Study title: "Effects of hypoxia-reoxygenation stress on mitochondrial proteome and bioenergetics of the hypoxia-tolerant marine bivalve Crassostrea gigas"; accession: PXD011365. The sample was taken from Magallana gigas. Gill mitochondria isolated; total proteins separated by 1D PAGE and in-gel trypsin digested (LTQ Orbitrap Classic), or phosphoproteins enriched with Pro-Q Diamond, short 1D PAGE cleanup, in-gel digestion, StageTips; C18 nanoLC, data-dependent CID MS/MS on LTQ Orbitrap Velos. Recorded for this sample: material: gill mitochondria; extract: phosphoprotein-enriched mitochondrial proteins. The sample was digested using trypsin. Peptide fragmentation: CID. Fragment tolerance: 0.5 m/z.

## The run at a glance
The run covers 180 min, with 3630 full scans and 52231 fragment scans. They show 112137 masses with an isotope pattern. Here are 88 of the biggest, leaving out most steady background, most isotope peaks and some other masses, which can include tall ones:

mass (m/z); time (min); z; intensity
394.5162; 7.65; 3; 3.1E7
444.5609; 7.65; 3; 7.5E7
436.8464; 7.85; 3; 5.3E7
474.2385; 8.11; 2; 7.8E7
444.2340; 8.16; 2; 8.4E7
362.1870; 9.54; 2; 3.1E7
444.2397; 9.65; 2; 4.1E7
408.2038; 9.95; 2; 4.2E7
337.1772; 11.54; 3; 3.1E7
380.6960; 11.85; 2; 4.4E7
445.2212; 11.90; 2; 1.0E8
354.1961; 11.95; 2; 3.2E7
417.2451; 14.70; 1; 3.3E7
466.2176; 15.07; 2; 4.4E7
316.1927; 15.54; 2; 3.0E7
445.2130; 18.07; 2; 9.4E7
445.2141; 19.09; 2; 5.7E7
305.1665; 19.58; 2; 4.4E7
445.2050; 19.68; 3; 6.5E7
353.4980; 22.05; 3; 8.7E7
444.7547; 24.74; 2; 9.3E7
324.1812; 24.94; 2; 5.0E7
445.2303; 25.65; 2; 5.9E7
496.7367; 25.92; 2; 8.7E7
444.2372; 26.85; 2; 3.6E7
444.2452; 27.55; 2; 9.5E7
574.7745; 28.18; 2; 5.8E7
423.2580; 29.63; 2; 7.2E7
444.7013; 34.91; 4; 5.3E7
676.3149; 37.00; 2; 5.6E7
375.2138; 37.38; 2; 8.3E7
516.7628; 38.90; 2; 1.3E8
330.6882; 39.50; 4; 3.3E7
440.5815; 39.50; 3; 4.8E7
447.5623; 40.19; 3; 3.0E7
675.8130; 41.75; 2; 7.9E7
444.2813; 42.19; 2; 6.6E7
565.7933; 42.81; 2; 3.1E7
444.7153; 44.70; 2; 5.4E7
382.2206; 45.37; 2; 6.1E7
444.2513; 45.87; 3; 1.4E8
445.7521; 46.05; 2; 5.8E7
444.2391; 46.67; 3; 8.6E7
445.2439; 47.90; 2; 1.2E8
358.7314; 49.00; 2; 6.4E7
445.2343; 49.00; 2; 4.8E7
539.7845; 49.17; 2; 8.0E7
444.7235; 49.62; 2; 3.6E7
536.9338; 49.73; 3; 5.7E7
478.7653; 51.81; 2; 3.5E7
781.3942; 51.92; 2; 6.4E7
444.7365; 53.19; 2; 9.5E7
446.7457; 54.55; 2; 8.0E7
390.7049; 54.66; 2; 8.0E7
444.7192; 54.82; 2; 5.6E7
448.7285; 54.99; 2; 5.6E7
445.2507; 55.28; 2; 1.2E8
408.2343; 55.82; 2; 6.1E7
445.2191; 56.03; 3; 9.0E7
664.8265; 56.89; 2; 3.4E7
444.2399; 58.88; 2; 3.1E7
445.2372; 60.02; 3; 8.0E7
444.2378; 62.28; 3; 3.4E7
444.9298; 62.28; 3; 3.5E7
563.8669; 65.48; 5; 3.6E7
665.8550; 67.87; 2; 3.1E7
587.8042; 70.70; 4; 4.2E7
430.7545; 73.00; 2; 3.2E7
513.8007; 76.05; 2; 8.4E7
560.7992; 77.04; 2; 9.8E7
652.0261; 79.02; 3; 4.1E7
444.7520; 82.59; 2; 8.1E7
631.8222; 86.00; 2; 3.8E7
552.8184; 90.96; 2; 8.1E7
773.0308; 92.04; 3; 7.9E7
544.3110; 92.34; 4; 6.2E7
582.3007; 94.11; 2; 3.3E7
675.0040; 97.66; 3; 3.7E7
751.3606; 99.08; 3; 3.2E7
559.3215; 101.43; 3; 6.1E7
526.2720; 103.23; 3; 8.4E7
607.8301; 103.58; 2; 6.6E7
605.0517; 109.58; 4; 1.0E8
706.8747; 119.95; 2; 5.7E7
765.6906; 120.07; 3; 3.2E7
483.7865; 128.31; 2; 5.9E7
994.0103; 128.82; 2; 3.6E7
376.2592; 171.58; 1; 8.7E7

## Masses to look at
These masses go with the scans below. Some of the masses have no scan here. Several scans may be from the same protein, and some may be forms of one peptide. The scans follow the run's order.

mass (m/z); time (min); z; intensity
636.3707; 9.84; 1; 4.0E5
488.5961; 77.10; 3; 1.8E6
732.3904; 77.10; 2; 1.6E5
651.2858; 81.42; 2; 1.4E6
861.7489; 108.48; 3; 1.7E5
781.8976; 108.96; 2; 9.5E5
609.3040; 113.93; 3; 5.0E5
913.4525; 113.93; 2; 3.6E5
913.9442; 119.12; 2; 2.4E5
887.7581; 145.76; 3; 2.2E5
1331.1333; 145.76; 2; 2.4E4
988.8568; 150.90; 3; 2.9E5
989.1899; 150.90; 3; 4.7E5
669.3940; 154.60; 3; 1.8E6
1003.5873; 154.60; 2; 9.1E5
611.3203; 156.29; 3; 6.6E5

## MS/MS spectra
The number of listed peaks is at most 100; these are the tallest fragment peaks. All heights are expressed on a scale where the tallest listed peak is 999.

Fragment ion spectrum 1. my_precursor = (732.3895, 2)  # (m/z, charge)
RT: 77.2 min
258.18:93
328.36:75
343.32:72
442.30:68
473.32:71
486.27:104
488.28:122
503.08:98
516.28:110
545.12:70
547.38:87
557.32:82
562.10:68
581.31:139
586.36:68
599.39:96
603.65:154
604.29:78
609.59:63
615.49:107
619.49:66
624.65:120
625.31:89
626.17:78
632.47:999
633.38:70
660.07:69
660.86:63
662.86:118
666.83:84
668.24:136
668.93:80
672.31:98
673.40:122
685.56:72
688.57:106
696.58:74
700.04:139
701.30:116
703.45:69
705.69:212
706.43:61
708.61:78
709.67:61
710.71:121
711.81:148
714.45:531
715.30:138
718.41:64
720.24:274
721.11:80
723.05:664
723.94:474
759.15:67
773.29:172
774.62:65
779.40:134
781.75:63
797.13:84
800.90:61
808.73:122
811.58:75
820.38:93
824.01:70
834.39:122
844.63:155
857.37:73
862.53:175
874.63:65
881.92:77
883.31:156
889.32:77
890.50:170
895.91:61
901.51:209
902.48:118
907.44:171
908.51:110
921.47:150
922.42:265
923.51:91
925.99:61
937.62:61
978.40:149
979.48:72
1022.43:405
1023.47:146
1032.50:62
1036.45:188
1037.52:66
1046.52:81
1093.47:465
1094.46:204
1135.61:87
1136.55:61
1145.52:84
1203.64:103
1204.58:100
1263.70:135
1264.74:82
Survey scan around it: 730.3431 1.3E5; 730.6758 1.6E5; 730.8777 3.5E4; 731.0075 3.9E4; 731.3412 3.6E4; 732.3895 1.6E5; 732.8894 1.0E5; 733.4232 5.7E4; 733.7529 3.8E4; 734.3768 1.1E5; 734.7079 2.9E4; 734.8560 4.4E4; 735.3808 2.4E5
Fragment ions: 503.08 [y4+], 779.40 [y6+ +FE], 907.44 [y7+ +Q], 1022.43 [y8+ +D], 1093.47 [y9+ +A], 547.38 [y9++], 1263.70 [y11+ +GL], 258.18 [b3+ +SLG], 442.30 [b5+ +LA], 557.32 [b6+ +D], 486.27 [y4-NH3+], 889.32 [y7-H2O+], 668.24 [b7-NH3+], 343.32 [a4+], 632.47 [y5+ or y11++], 723.05 [precursor-H2O++], 908.51 [y7+ isotope], 1023.47 [y8+ isotope], 1094.46 [y9+ isotope], 1264.74 [y11+ isotope]
Call: SLGLADQFEEVKK
Match confidence: 0.99
Other contenders: -
From: pyruvate carboxylase (CGI_10017251, K1QHI5, Magallana gigas)

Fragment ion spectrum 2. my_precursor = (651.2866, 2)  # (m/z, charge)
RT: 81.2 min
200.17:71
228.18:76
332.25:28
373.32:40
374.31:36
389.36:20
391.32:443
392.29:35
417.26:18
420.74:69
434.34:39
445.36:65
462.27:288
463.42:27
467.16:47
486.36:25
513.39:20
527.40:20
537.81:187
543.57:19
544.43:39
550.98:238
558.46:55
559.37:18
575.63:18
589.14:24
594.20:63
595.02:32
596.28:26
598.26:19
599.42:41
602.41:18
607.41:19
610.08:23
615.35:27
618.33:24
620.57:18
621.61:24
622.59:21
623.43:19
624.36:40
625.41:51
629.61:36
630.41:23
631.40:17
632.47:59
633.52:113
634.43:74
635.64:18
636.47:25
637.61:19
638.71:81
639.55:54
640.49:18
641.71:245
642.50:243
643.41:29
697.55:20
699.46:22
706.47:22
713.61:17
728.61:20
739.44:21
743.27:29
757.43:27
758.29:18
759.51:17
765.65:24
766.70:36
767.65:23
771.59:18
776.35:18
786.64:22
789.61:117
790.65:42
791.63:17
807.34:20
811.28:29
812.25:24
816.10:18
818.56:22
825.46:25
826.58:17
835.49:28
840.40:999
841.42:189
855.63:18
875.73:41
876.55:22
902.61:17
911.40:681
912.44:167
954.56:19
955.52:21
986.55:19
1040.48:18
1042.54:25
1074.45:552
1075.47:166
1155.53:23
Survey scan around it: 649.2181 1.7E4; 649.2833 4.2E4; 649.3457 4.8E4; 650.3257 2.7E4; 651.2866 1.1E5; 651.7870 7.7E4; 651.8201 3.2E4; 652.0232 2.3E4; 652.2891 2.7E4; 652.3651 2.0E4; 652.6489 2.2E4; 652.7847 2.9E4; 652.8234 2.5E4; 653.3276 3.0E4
Fragment ions: 467.16 [y3+ +C[Carbamidomethyl]C[Carbamidomethyl]K], 596.28 [y4+ +E], 743.27 [y5+ +F], 840.40 [y6+ +P], 420.74 [y6++], 911.40 [y7+ +A], 1074.45 [y8+ +Y], 537.81 [y8++], 228.18 [b2+ +NL], 391.32 [b3+ +Y], 462.27 [b4+ +A], 706.47 [b6+ +PF], 835.49 [b7+ +E], 1155.53 [b9+ +C[Carbamidomethyl]C[Carbamidomethyl]], 373.32 [b3-H2O+], 445.36 [b4-NH3+], 200.17 [a2+], 434.34 [a4+], 392.29 [b3+ isotope], 463.42 [b4+ isotope], 841.42 [y6+ isotope], 912.44 [y7+ isotope], 1075.47 [y8+ isotope]
Call: NLYAPFEC[Carbamidomethyl]C[Carbamidomethyl]K
Match confidence: 0.99
Other contenders: -
From: pyruvate carboxylase (CGI_10017251, K1QHI5, Magallana gigas)

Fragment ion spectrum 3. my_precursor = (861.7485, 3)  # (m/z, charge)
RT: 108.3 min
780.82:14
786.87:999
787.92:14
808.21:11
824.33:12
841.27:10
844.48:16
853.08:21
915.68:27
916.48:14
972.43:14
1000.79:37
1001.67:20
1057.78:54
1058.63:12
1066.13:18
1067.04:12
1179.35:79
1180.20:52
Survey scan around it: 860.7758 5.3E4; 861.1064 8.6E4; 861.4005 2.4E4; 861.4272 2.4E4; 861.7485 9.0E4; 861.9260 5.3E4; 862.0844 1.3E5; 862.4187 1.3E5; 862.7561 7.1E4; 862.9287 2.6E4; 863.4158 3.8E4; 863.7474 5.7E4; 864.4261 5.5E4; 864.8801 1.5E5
Fragment ions: 915.68 [y15++], 1000.79 [y17++ +GL], 1179.35 [y20++ +PEM]
Call: LLPEMGLSQDEIELHGC[Carbamidomethyl]AIQC[Propionamide]R
Match confidence: 0.30
Other contenders: another sequence or form [0.70]
From: pyruvate carboxylase (CGI_10017251, K1QHI5, Magallana gigas), if the peptide is right

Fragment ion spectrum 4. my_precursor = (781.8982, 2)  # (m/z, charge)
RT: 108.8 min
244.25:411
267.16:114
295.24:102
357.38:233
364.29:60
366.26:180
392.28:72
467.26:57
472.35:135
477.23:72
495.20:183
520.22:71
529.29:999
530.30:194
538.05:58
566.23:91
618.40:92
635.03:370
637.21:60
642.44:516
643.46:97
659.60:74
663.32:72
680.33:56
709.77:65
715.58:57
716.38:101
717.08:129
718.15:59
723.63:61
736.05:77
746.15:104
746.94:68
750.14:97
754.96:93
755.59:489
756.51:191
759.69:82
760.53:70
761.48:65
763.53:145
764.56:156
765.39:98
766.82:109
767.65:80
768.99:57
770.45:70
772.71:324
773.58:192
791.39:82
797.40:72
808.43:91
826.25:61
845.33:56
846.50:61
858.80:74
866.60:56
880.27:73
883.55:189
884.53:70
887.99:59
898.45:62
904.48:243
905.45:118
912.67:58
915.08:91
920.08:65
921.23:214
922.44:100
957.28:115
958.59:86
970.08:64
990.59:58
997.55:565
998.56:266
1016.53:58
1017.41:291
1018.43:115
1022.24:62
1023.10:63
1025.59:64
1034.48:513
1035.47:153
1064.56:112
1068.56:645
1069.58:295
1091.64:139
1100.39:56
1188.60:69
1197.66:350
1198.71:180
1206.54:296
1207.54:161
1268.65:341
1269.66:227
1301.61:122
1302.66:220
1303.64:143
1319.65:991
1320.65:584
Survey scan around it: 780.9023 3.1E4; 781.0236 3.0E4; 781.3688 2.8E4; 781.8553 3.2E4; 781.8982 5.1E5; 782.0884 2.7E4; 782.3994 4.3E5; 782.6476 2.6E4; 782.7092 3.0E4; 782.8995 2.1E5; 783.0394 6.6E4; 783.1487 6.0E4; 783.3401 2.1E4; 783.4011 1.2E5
Fragment ions: 244.25 [y2+ +PK], 357.38 [y3+ +I], 472.35 [y4+ +D], 529.29 [y5+ +G], 642.44 [y6+ +L], 755.59 [y7+ +L], 883.55 [y8+ +Q], 997.55 [y9+ +N], 1068.56 [y10+ +A], 1197.66 [y11+ +E], 1268.65 [y12+ +A], 635.03 [y12++], 716.38 [y13++ +Y], 295.24 [b2+ +MY], 366.26 [b3+ +A], 495.20 [b4+ +E], 566.23 [b5+ +A], 680.33 [b6+ +N], 808.43 [b7+ +Q], 1034.48 [b9+ +LL], 1091.64 [b10+ +G], 1206.54 [b11+ +D], 1319.65 [b12+ +I], 477.23 [b4-H2O+], 663.32 [b6-NH3+], 791.39 [b7-NH3+], 904.48 [b8-NH3+], 1016.53 [b9-H2O+], 1017.41 [b9-NH3+], 1188.60 [b11-H2O+], 1301.61 [b12-H2O+], 1302.66 [b12-NH3+], 267.16 [a2+], 467.26 [a4+], 772.71 [precursor-H2O++], 530.30 [y5+ isotope], 643.46 [y6+ isotope], 756.51 [y7+ isotope], 884.53 [y8+ isotope], 905.45 [b8-NH3+ isotope], 998.56 [y9+ isotope], 1018.43 [b9-NH3+ isotope], 1035.47 [b9+ isotope], 1069.58 [y10+ isotope], 1198.71 [y11+ isotope], 1207.54 [b11+ isotope], 1269.66 [y12+ isotope], 1303.64 [b12-NH3+ isotope], 1320.65 [b12+ isotope]
Call: MYAEANQLLGDIPK
Match confidence: 0.99
Other contenders: -
From: pyruvate carboxylase (CGI_10017251, K1QHI5, Magallana gigas)

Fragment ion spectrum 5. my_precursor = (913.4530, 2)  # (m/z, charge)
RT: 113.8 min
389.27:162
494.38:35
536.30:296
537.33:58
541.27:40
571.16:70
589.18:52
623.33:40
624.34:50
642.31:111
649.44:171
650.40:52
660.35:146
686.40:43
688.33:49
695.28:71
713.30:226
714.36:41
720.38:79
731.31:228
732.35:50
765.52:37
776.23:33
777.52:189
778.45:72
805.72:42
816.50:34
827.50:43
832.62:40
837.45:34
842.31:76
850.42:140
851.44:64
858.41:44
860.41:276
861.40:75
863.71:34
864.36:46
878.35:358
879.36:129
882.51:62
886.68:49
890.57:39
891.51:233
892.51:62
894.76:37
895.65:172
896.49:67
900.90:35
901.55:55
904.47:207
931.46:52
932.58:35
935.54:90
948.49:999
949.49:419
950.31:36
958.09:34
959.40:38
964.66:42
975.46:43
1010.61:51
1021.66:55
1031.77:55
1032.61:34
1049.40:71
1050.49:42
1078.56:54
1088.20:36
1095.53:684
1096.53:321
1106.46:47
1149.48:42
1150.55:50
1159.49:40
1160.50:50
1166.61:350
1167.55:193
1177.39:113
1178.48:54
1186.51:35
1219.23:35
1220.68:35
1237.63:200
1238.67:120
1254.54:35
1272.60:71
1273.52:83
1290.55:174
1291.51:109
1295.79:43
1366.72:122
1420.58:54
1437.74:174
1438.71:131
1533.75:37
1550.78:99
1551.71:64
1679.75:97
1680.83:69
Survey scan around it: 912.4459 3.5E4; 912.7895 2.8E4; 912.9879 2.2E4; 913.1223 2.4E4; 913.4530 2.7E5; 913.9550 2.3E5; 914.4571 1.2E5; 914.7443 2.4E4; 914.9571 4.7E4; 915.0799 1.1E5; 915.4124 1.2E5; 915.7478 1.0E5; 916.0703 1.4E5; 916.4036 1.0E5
Fragment ions: 536.30 [y4+], 649.44 [y5+ +L], 720.38 [y6+ +A], 777.52 [y7+ +G], 891.51 [y8+ +N], 948.49 [y9+ +G], 1095.53 [y10+ +F], 1166.61 [y11+ +A], 1237.63 [y12+ +A], 1366.72 [y13+ +E], 1437.74 [y14+ +A], 827.50 [y16++ +SE], 589.18 [b6+], 660.35 [b7+ +A], 731.31 [b8+ +A], 878.35 [b9+ +F], 935.54 [b10+ +G], 1049.40 [b11+ +N], 1106.46 [b12+ +G], 1177.39 [b13+ +A], 1290.55 [b14+ +L], 1550.78 [b16+ +FL], 1679.75 [b17+ +E], 931.46 [y9-NH3+], 1220.68 [y12-NH3+], 571.16 [b6-H2O+], 642.31 [b7-H2O+], 713.30 [b8-H2O+], 860.41 [b9-H2O+], 1159.49 [b13-H2O+], 1160.50 [b13-NH3+], 1272.60 [b14-H2O+], 1273.52 [b14-NH3+], 1533.75 [b16-NH3+], 850.42 [a9+], 389.27 [y3+ or b4+], 904.47 [precursor-H2O++], 537.33 [y4+ isotope], 650.40 [y5+ isotope], 714.36 [b8-H2O+ isotope], 732.35 [b8+ isotope], 778.45 [y7+ isotope], 861.40 [b9-H2O+ isotope], 879.36 [b9+ isotope], 892.51 [y8+ isotope], 932.58 [y9-NH3+ isotope], 949.49 [y9+ isotope], 1050.49 [b11+ isotope], 1096.53 [y10+ isotope], 1167.55 [y11+ isotope], 1178.48 [b13+ isotope], 1238.67 [y12+ isotope], 1291.51 [b14+ isotope], 1438.71 [y14+ isotope], 1551.71 [b16+ isotope], 1680.83 [b17+ isotope]
Call: ATSEAEAAFGNGALFLEK
Match confidence: 0.99
Other contenders: -
From: pyruvate carboxylase (CGI_10017251, K1QHI5, Magallana gigas)

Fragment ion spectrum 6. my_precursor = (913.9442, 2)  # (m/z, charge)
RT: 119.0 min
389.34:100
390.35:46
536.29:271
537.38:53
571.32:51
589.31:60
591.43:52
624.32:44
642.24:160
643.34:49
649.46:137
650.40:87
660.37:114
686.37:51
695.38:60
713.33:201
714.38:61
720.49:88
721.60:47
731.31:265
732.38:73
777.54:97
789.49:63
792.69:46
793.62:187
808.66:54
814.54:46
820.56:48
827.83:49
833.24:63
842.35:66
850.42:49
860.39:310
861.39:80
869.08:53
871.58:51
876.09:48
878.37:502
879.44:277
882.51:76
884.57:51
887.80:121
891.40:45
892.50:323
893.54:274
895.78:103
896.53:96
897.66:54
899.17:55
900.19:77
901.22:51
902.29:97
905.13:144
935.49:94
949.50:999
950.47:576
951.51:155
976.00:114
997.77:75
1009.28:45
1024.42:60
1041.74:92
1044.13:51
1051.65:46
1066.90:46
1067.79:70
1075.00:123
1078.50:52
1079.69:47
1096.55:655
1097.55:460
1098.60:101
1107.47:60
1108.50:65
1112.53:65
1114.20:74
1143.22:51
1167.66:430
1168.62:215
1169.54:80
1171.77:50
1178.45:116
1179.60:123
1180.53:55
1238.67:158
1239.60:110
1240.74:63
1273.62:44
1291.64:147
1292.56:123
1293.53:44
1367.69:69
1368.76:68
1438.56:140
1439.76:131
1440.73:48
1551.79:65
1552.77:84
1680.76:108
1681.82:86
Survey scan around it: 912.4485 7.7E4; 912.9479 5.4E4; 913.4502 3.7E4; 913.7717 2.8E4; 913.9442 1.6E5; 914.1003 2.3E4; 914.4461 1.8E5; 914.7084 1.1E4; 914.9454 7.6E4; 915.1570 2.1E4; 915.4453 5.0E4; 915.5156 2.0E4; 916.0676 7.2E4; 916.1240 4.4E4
Against scan 5, this peptide measures about 0.98 Da heavier. Recurring here: that scan's b7+, b8+, b9+, b10+, y4+, y5+, y6+ and y7+.
Fragment ions: 536.29 [y4+], 649.46 [y5+ +L], 720.49 [y6+ +A], 777.54 [y7+ +G], 892.50 [y8+ +N[Deamidated]], 949.50 [y9+ +G], 1096.55 [y10+ +F], 1167.66 [y11+ +A], 1238.67 [y12+ +A], 1367.69 [y13+ +E], 589.31 [b6+], 660.37 [b7+ +A], 731.31 [b8+ +A], 878.37 [b9+ +F], 935.49 [b10+ +G], 1107.47 [b12+ +N[Deamidated]G], 1178.45 [b13+ +A], 1291.64 [b14+ +L], 1438.56 [b15+ +F], 1551.79 [b16+ +L], 1680.76 [b17+ +E], 1078.50 [y10-H2O+], 571.32 [b6-H2O+], 642.24 [b7-H2O+], 713.33 [b8-H2O+], 860.39 [b9-H2O+], 1273.62 [b14-H2O+], 850.42 [a9+], 389.34 [y3+ or b4+], 905.13 [precursor-H2O++], 537.38 [y4+ isotope], 643.34 [b7-H2O+ isotope], 714.38 [b8-H2O+ isotope], 721.60 [y6+ isotope], 732.38 [b8+ isotope], 861.39 [b9-H2O+ isotope], 879.44 [b9+ isotope], 950.47 [y9+ isotope], 1097.55 [y10+ isotope], 1168.62 [y11+ isotope], 1239.60 [y12+ isotope], 1292.56 [b14+ isotope], 1368.76 [y13+ isotope], 1439.76 [b15+ isotope], 1681.82 [b17+ isotope]
Call: ATSEAEAAFGN[Deamidated]GALFLEK
Match confidence: 0.98
Other contenders: -
From: pyruvate carboxylase (CGI_10017251, K1QHI5, Magallana gigas)

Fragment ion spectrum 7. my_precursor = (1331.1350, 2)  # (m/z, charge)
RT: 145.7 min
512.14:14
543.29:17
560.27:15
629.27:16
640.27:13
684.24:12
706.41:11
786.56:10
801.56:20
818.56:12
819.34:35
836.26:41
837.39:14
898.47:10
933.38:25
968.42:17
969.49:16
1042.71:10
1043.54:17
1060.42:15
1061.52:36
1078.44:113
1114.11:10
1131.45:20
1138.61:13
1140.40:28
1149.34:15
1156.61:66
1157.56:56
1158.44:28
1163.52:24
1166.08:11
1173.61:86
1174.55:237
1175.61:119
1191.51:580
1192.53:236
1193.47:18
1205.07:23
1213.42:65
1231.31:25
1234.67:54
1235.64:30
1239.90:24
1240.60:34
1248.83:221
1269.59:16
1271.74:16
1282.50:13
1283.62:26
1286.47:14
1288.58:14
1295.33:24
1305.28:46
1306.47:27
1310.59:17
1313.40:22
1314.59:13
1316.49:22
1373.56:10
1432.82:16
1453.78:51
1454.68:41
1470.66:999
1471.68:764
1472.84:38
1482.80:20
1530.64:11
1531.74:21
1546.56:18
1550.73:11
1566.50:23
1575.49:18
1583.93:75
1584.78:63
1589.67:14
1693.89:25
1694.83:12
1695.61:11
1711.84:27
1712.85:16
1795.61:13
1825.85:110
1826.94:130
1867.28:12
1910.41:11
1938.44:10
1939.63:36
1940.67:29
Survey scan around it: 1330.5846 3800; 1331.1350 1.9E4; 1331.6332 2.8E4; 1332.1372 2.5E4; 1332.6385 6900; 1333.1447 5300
Fragment ions: 1131.45 [y9+], 1316.49 [y11+ +GQ], 1470.66 [y13+ +PG], 1711.84 [y15+ +QI], 1825.85 [y16+ +N], 836.26 [b8+], 1078.44 [b10+ +NQ], 1191.51 [b11+ +I], 1453.78 [y13-NH3+], 819.34 [b8-NH3+], 933.38 [b9-NH3+], 1061.52 [b10-NH3+], 1173.61 [b11-H2O+], 1174.55 [b11-NH3+], 1163.52 [a11+], 837.39 [b8+ isotope], 1175.61 [b11-NH3+ isotope], 1192.53 [b11+ isotope], 1454.68 [y13-NH3+ isotope], 1471.68 [y13+ isotope], 1712.85 [y15+ isotope], 1826.94 [y16+ isotope]
Call: SGNSDVYINQIPGGQYTNLQFQAF
Match confidence: 0.90
Other contenders: -
From: pyruvate carboxylase (CGI_10017251, K1QHI5, Magallana gigas)

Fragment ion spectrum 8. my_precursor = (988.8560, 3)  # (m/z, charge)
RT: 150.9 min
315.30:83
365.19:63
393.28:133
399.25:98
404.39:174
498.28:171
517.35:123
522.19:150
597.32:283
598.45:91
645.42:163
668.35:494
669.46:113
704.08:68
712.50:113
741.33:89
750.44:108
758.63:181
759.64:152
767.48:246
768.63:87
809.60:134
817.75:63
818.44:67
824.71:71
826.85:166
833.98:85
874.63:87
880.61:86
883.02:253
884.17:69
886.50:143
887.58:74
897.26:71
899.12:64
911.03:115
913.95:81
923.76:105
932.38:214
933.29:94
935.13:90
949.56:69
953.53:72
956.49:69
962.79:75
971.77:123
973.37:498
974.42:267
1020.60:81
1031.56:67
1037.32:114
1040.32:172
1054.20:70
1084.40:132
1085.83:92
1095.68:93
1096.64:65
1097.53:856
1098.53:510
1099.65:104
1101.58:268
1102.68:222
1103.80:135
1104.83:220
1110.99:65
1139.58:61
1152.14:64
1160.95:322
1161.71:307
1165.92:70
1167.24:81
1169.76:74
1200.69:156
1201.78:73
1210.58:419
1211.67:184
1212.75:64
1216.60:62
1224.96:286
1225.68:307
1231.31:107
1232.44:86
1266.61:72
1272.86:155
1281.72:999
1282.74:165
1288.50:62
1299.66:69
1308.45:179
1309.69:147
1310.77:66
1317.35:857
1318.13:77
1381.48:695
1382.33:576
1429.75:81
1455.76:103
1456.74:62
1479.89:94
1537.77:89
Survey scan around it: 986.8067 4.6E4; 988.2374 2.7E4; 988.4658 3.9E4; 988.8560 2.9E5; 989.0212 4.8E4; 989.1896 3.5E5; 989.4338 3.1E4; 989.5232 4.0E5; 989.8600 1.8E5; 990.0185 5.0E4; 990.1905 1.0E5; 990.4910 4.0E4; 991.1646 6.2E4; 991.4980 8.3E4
Fragment ions: 517.35 [y5+], 645.42 [y6+ +Q], 758.63 [y7+ +I], 886.50 [y8+ +Q], 973.37 [y9+ +S], 1101.58 [y10+ +Q], 1200.69 [y11+ +V], 712.50 [b13++], 883.02 [b16++ +IDL], 1040.32 [b19++ +VQS], 1160.95 [b21++ +QI], 1224.96 [b22++ +Q], 1381.48 [b25++ +IAE], 315.30 [y3-H2O+], 923.76 [b17-H2O++], 404.39 [y4+ or b7++], 887.58 [y8+ isotope], 974.42 [y9+ isotope], 1102.68 [y10+ isotope], 1201.78 [y11+ isotope]
Call: LQVEHTVTEEVTGIDLVQSQIQIAEGK
Match confidence: 0.99
Other contenders: -
From: pyruvate carboxylase (CGI_10017251, K1QHI5, Magallana gigas)

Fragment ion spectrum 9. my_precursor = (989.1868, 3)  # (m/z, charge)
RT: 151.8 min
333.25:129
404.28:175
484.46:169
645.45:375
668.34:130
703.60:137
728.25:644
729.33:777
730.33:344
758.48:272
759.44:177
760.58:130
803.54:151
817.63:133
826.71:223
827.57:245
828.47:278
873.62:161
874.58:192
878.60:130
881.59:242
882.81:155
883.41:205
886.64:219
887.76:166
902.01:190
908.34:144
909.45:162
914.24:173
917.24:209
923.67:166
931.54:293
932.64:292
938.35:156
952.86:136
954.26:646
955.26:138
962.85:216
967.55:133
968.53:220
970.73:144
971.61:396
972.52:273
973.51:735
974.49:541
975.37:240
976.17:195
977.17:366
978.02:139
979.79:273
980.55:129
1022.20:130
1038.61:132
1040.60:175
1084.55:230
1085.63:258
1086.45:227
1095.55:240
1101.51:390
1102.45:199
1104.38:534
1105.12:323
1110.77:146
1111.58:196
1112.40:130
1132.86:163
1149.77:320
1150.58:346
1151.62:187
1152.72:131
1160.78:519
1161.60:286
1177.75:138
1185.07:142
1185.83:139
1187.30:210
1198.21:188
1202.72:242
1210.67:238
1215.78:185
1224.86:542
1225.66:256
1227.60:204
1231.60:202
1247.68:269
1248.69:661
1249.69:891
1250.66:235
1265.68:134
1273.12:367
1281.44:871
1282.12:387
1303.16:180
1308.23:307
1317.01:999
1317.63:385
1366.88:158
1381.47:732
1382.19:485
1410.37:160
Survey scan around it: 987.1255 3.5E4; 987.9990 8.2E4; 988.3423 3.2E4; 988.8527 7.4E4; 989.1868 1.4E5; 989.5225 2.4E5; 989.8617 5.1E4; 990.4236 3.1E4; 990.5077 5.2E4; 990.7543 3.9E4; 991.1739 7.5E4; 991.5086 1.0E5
Fragment ions: 333.25 [y3+ +EGK], 404.28 [y4+ +A], 645.45 [y6+ +QI], 758.48 [y7+ +I], 886.64 [y8+ +Q], 973.51 [y9+ +S], 1101.51 [y10+ +Q], 908.34 [b8+], 1265.68 [b11+ +EEV], 1104.38 [b20++], 1160.78 [b21++ +I], 1224.86 [b22++ +Q], 1281.44 [b23++ +I], 1317.01 [b24++ +A], 1381.47 [b25++ +E], 1084.55 [y10-NH3+], 826.71 [b15++ or y23-H2O+++], 974.49 [y9+ isotope], 1102.45 [y10+ isotope]
Call: LQVEHTVTEEVTGIDLVQSQIQIAEGK at M+1
Match confidence: 0.30
Other contenders: LQ[Deamidated]VEHTVTEEVTGIDLVQSQIQIAEGK [0.25]; LQVEHTVTEEVTGIDLVQ[Deamidated]SQIQIAEGK [0.20]; another sequence or form [0.25]
From: pyruvate carboxylase (CGI_10017251, K1QHI5, Magallana gigas), if the peptide is right

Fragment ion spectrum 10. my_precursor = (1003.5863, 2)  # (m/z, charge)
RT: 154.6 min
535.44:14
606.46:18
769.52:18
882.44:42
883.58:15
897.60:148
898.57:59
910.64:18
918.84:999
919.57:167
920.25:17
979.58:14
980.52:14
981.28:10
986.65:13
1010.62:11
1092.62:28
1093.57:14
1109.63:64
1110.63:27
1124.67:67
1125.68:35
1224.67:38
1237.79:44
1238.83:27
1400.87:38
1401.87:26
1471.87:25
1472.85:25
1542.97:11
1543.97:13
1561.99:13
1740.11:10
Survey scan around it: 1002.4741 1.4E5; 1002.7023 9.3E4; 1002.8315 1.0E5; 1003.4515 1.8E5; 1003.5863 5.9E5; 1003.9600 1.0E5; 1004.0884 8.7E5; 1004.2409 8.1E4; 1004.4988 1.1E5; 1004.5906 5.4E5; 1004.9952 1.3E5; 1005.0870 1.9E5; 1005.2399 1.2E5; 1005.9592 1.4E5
Fragment ions: 897.60 [y8+], 1124.67 [y10+ +NI], 1237.79 [y11+ +L], 1400.87 [y12+ +Y], 1471.87 [y13+ +A], 918.84 [y17++], 769.52 [b8+], 882.44 [b9+ +L], 1109.63 [b11+ +NI], 1561.99 [b15+], 979.58 [b10-NH3+], 1092.62 [b11-NH3+], 1543.97 [b15-H2O+], 883.58 [b9+ isotope], 898.57 [y8+ isotope], 1093.57 [b11-NH3+ isotope], 1110.63 [b11+ isotope], 1125.68 [y10+ isotope], 1238.83 [y11+ isotope], 1401.87 [y12+ isotope], 1472.85 [y13+ isotope]
Call: GLPPVAAYLNIPEIIQVAK
Match confidence: 0.99
Other contenders: -
From: pyruvate carboxylase (CGI_10017251, K1QHI5, Magallana gigas)

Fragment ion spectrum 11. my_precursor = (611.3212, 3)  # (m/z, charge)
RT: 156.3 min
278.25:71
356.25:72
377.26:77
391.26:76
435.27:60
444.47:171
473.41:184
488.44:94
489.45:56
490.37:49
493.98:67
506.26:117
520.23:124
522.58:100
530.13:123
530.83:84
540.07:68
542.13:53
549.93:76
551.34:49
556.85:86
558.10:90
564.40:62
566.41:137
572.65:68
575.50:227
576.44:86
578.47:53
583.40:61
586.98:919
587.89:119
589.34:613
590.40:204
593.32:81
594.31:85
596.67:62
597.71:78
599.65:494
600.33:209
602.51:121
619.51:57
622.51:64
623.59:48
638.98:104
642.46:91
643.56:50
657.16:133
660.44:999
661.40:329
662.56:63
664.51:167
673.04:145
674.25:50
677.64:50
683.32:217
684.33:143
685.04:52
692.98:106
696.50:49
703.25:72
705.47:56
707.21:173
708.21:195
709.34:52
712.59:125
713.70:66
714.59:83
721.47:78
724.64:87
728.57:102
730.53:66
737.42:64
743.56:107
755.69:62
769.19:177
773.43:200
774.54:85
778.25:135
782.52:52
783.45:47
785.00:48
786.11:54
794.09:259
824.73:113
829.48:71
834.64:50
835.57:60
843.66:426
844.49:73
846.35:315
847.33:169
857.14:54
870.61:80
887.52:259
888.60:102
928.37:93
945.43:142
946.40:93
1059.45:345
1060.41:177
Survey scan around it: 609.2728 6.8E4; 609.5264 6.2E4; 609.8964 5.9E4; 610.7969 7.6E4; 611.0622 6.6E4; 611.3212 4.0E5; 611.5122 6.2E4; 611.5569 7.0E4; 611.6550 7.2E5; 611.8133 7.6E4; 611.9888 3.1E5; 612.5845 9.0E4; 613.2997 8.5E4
Fragment ions: 488.44 [y4+], 589.34 [y5+ +T], 660.44 [y6+ +A], 773.43 [y7+ +L], 887.52 [y8+ +N], 444.47 [y8++], 493.98 [y9++ +V], 575.50 [y10++ +Y], 657.16 [y11++ +Y], 721.47 [y12++ +E], 778.25 [y13++ +L], 278.25 [b2+ +YN], 391.26 [b3+ +L], 520.23 [b4+ +E], 683.32 [b5+ +Y], 846.35 [b6+ +Y], 945.43 [b7+ +V], 473.41 [b7++], 1059.45 [b8+ +N], 586.98 [b9++ +L], 673.04 [b11++ +AT], 737.42 [b12++ +E], 794.09 [b13++ +L], 843.66 [b14++ +V], 590.40 [y5+ isotope], 661.40 [y6+ isotope], 774.54 [y7+ isotope], 847.33 [b6+ isotope], 888.60 [y8+ isotope], 946.40 [b7+ isotope], 1060.41 [b8+ isotope]
Call: YNLEYYVNLATELVK
Match confidence: 0.99
Other contenders: -
From: pyruvate carboxylase (CGI_10017251, K1QHI5, Magallana gigas)

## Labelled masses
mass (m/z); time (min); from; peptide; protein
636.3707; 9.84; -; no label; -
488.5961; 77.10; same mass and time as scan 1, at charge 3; SLGLADQFEEVKK; pyruvate carboxylase (K1QHI5)
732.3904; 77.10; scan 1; SLGLADQFEEVKK; pyruvate carboxylase (K1QHI5)
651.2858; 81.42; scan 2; NLYAPFEC[Carbamidomethyl]C[Carbamidomethyl]K; pyruvate carboxylase (K1QHI5)
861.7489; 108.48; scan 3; LLPEMGLSQDEIELHGC[Carbamidomethyl]AIQC[Propionamide]R (only a guess); pyruvate carboxylase (K1QHI5), if the peptide is right
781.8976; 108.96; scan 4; MYAEANQLLGDIPK; pyruvate carboxylase (K1QHI5)
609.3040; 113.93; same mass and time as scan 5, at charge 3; ATSEAEAAFGNGALFLEK; pyruvate carboxylase (K1QHI5)
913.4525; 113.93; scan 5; ATSEAEAAFGNGALFLEK; pyruvate carboxylase (K1QHI5)
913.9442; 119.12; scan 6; ATSEAEAAFGN[Deamidated]GALFLEK; pyruvate carboxylase (K1QHI5)
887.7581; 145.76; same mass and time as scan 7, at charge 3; SGNSDVYINQIPGGQYTNLQFQAF; pyruvate carboxylase (K1QHI5)
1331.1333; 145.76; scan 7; SGNSDVYINQIPGGQYTNLQFQAF; pyruvate carboxylase (K1QHI5)
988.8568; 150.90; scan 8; LQVEHTVTEEVTGIDLVQSQIQIAEGK; pyruvate carboxylase (K1QHI5)
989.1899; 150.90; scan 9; LQVEHTVTEEVTGIDLVQSQIQIAEGK at M+1 (only a guess); pyruvate carboxylase (K1QHI5), if the peptide is right
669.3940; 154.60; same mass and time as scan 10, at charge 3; GLPPVAAYLNIPEIIQVAK; pyruvate carboxylase (K1QHI5)
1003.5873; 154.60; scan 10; GLPPVAAYLNIPEIIQVAK; pyruvate carboxylase (K1QHI5)
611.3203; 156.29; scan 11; YNLEYYVNLATELVK; pyruvate carboxylase (K1QHI5)

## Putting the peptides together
- Scans 1, 2, 4, 5, 6, 7, 8, 10 and 11: 8 peptides of pyruvate carboxylase (CGI_10017251, K1QHI5, Magallana gigas). These scans cover residues 274-292, 405-422, 514-540, 904-918, 1037-1046 and 1050-1100 of its 1374 residues. Scans 3 and 9 may belong here too.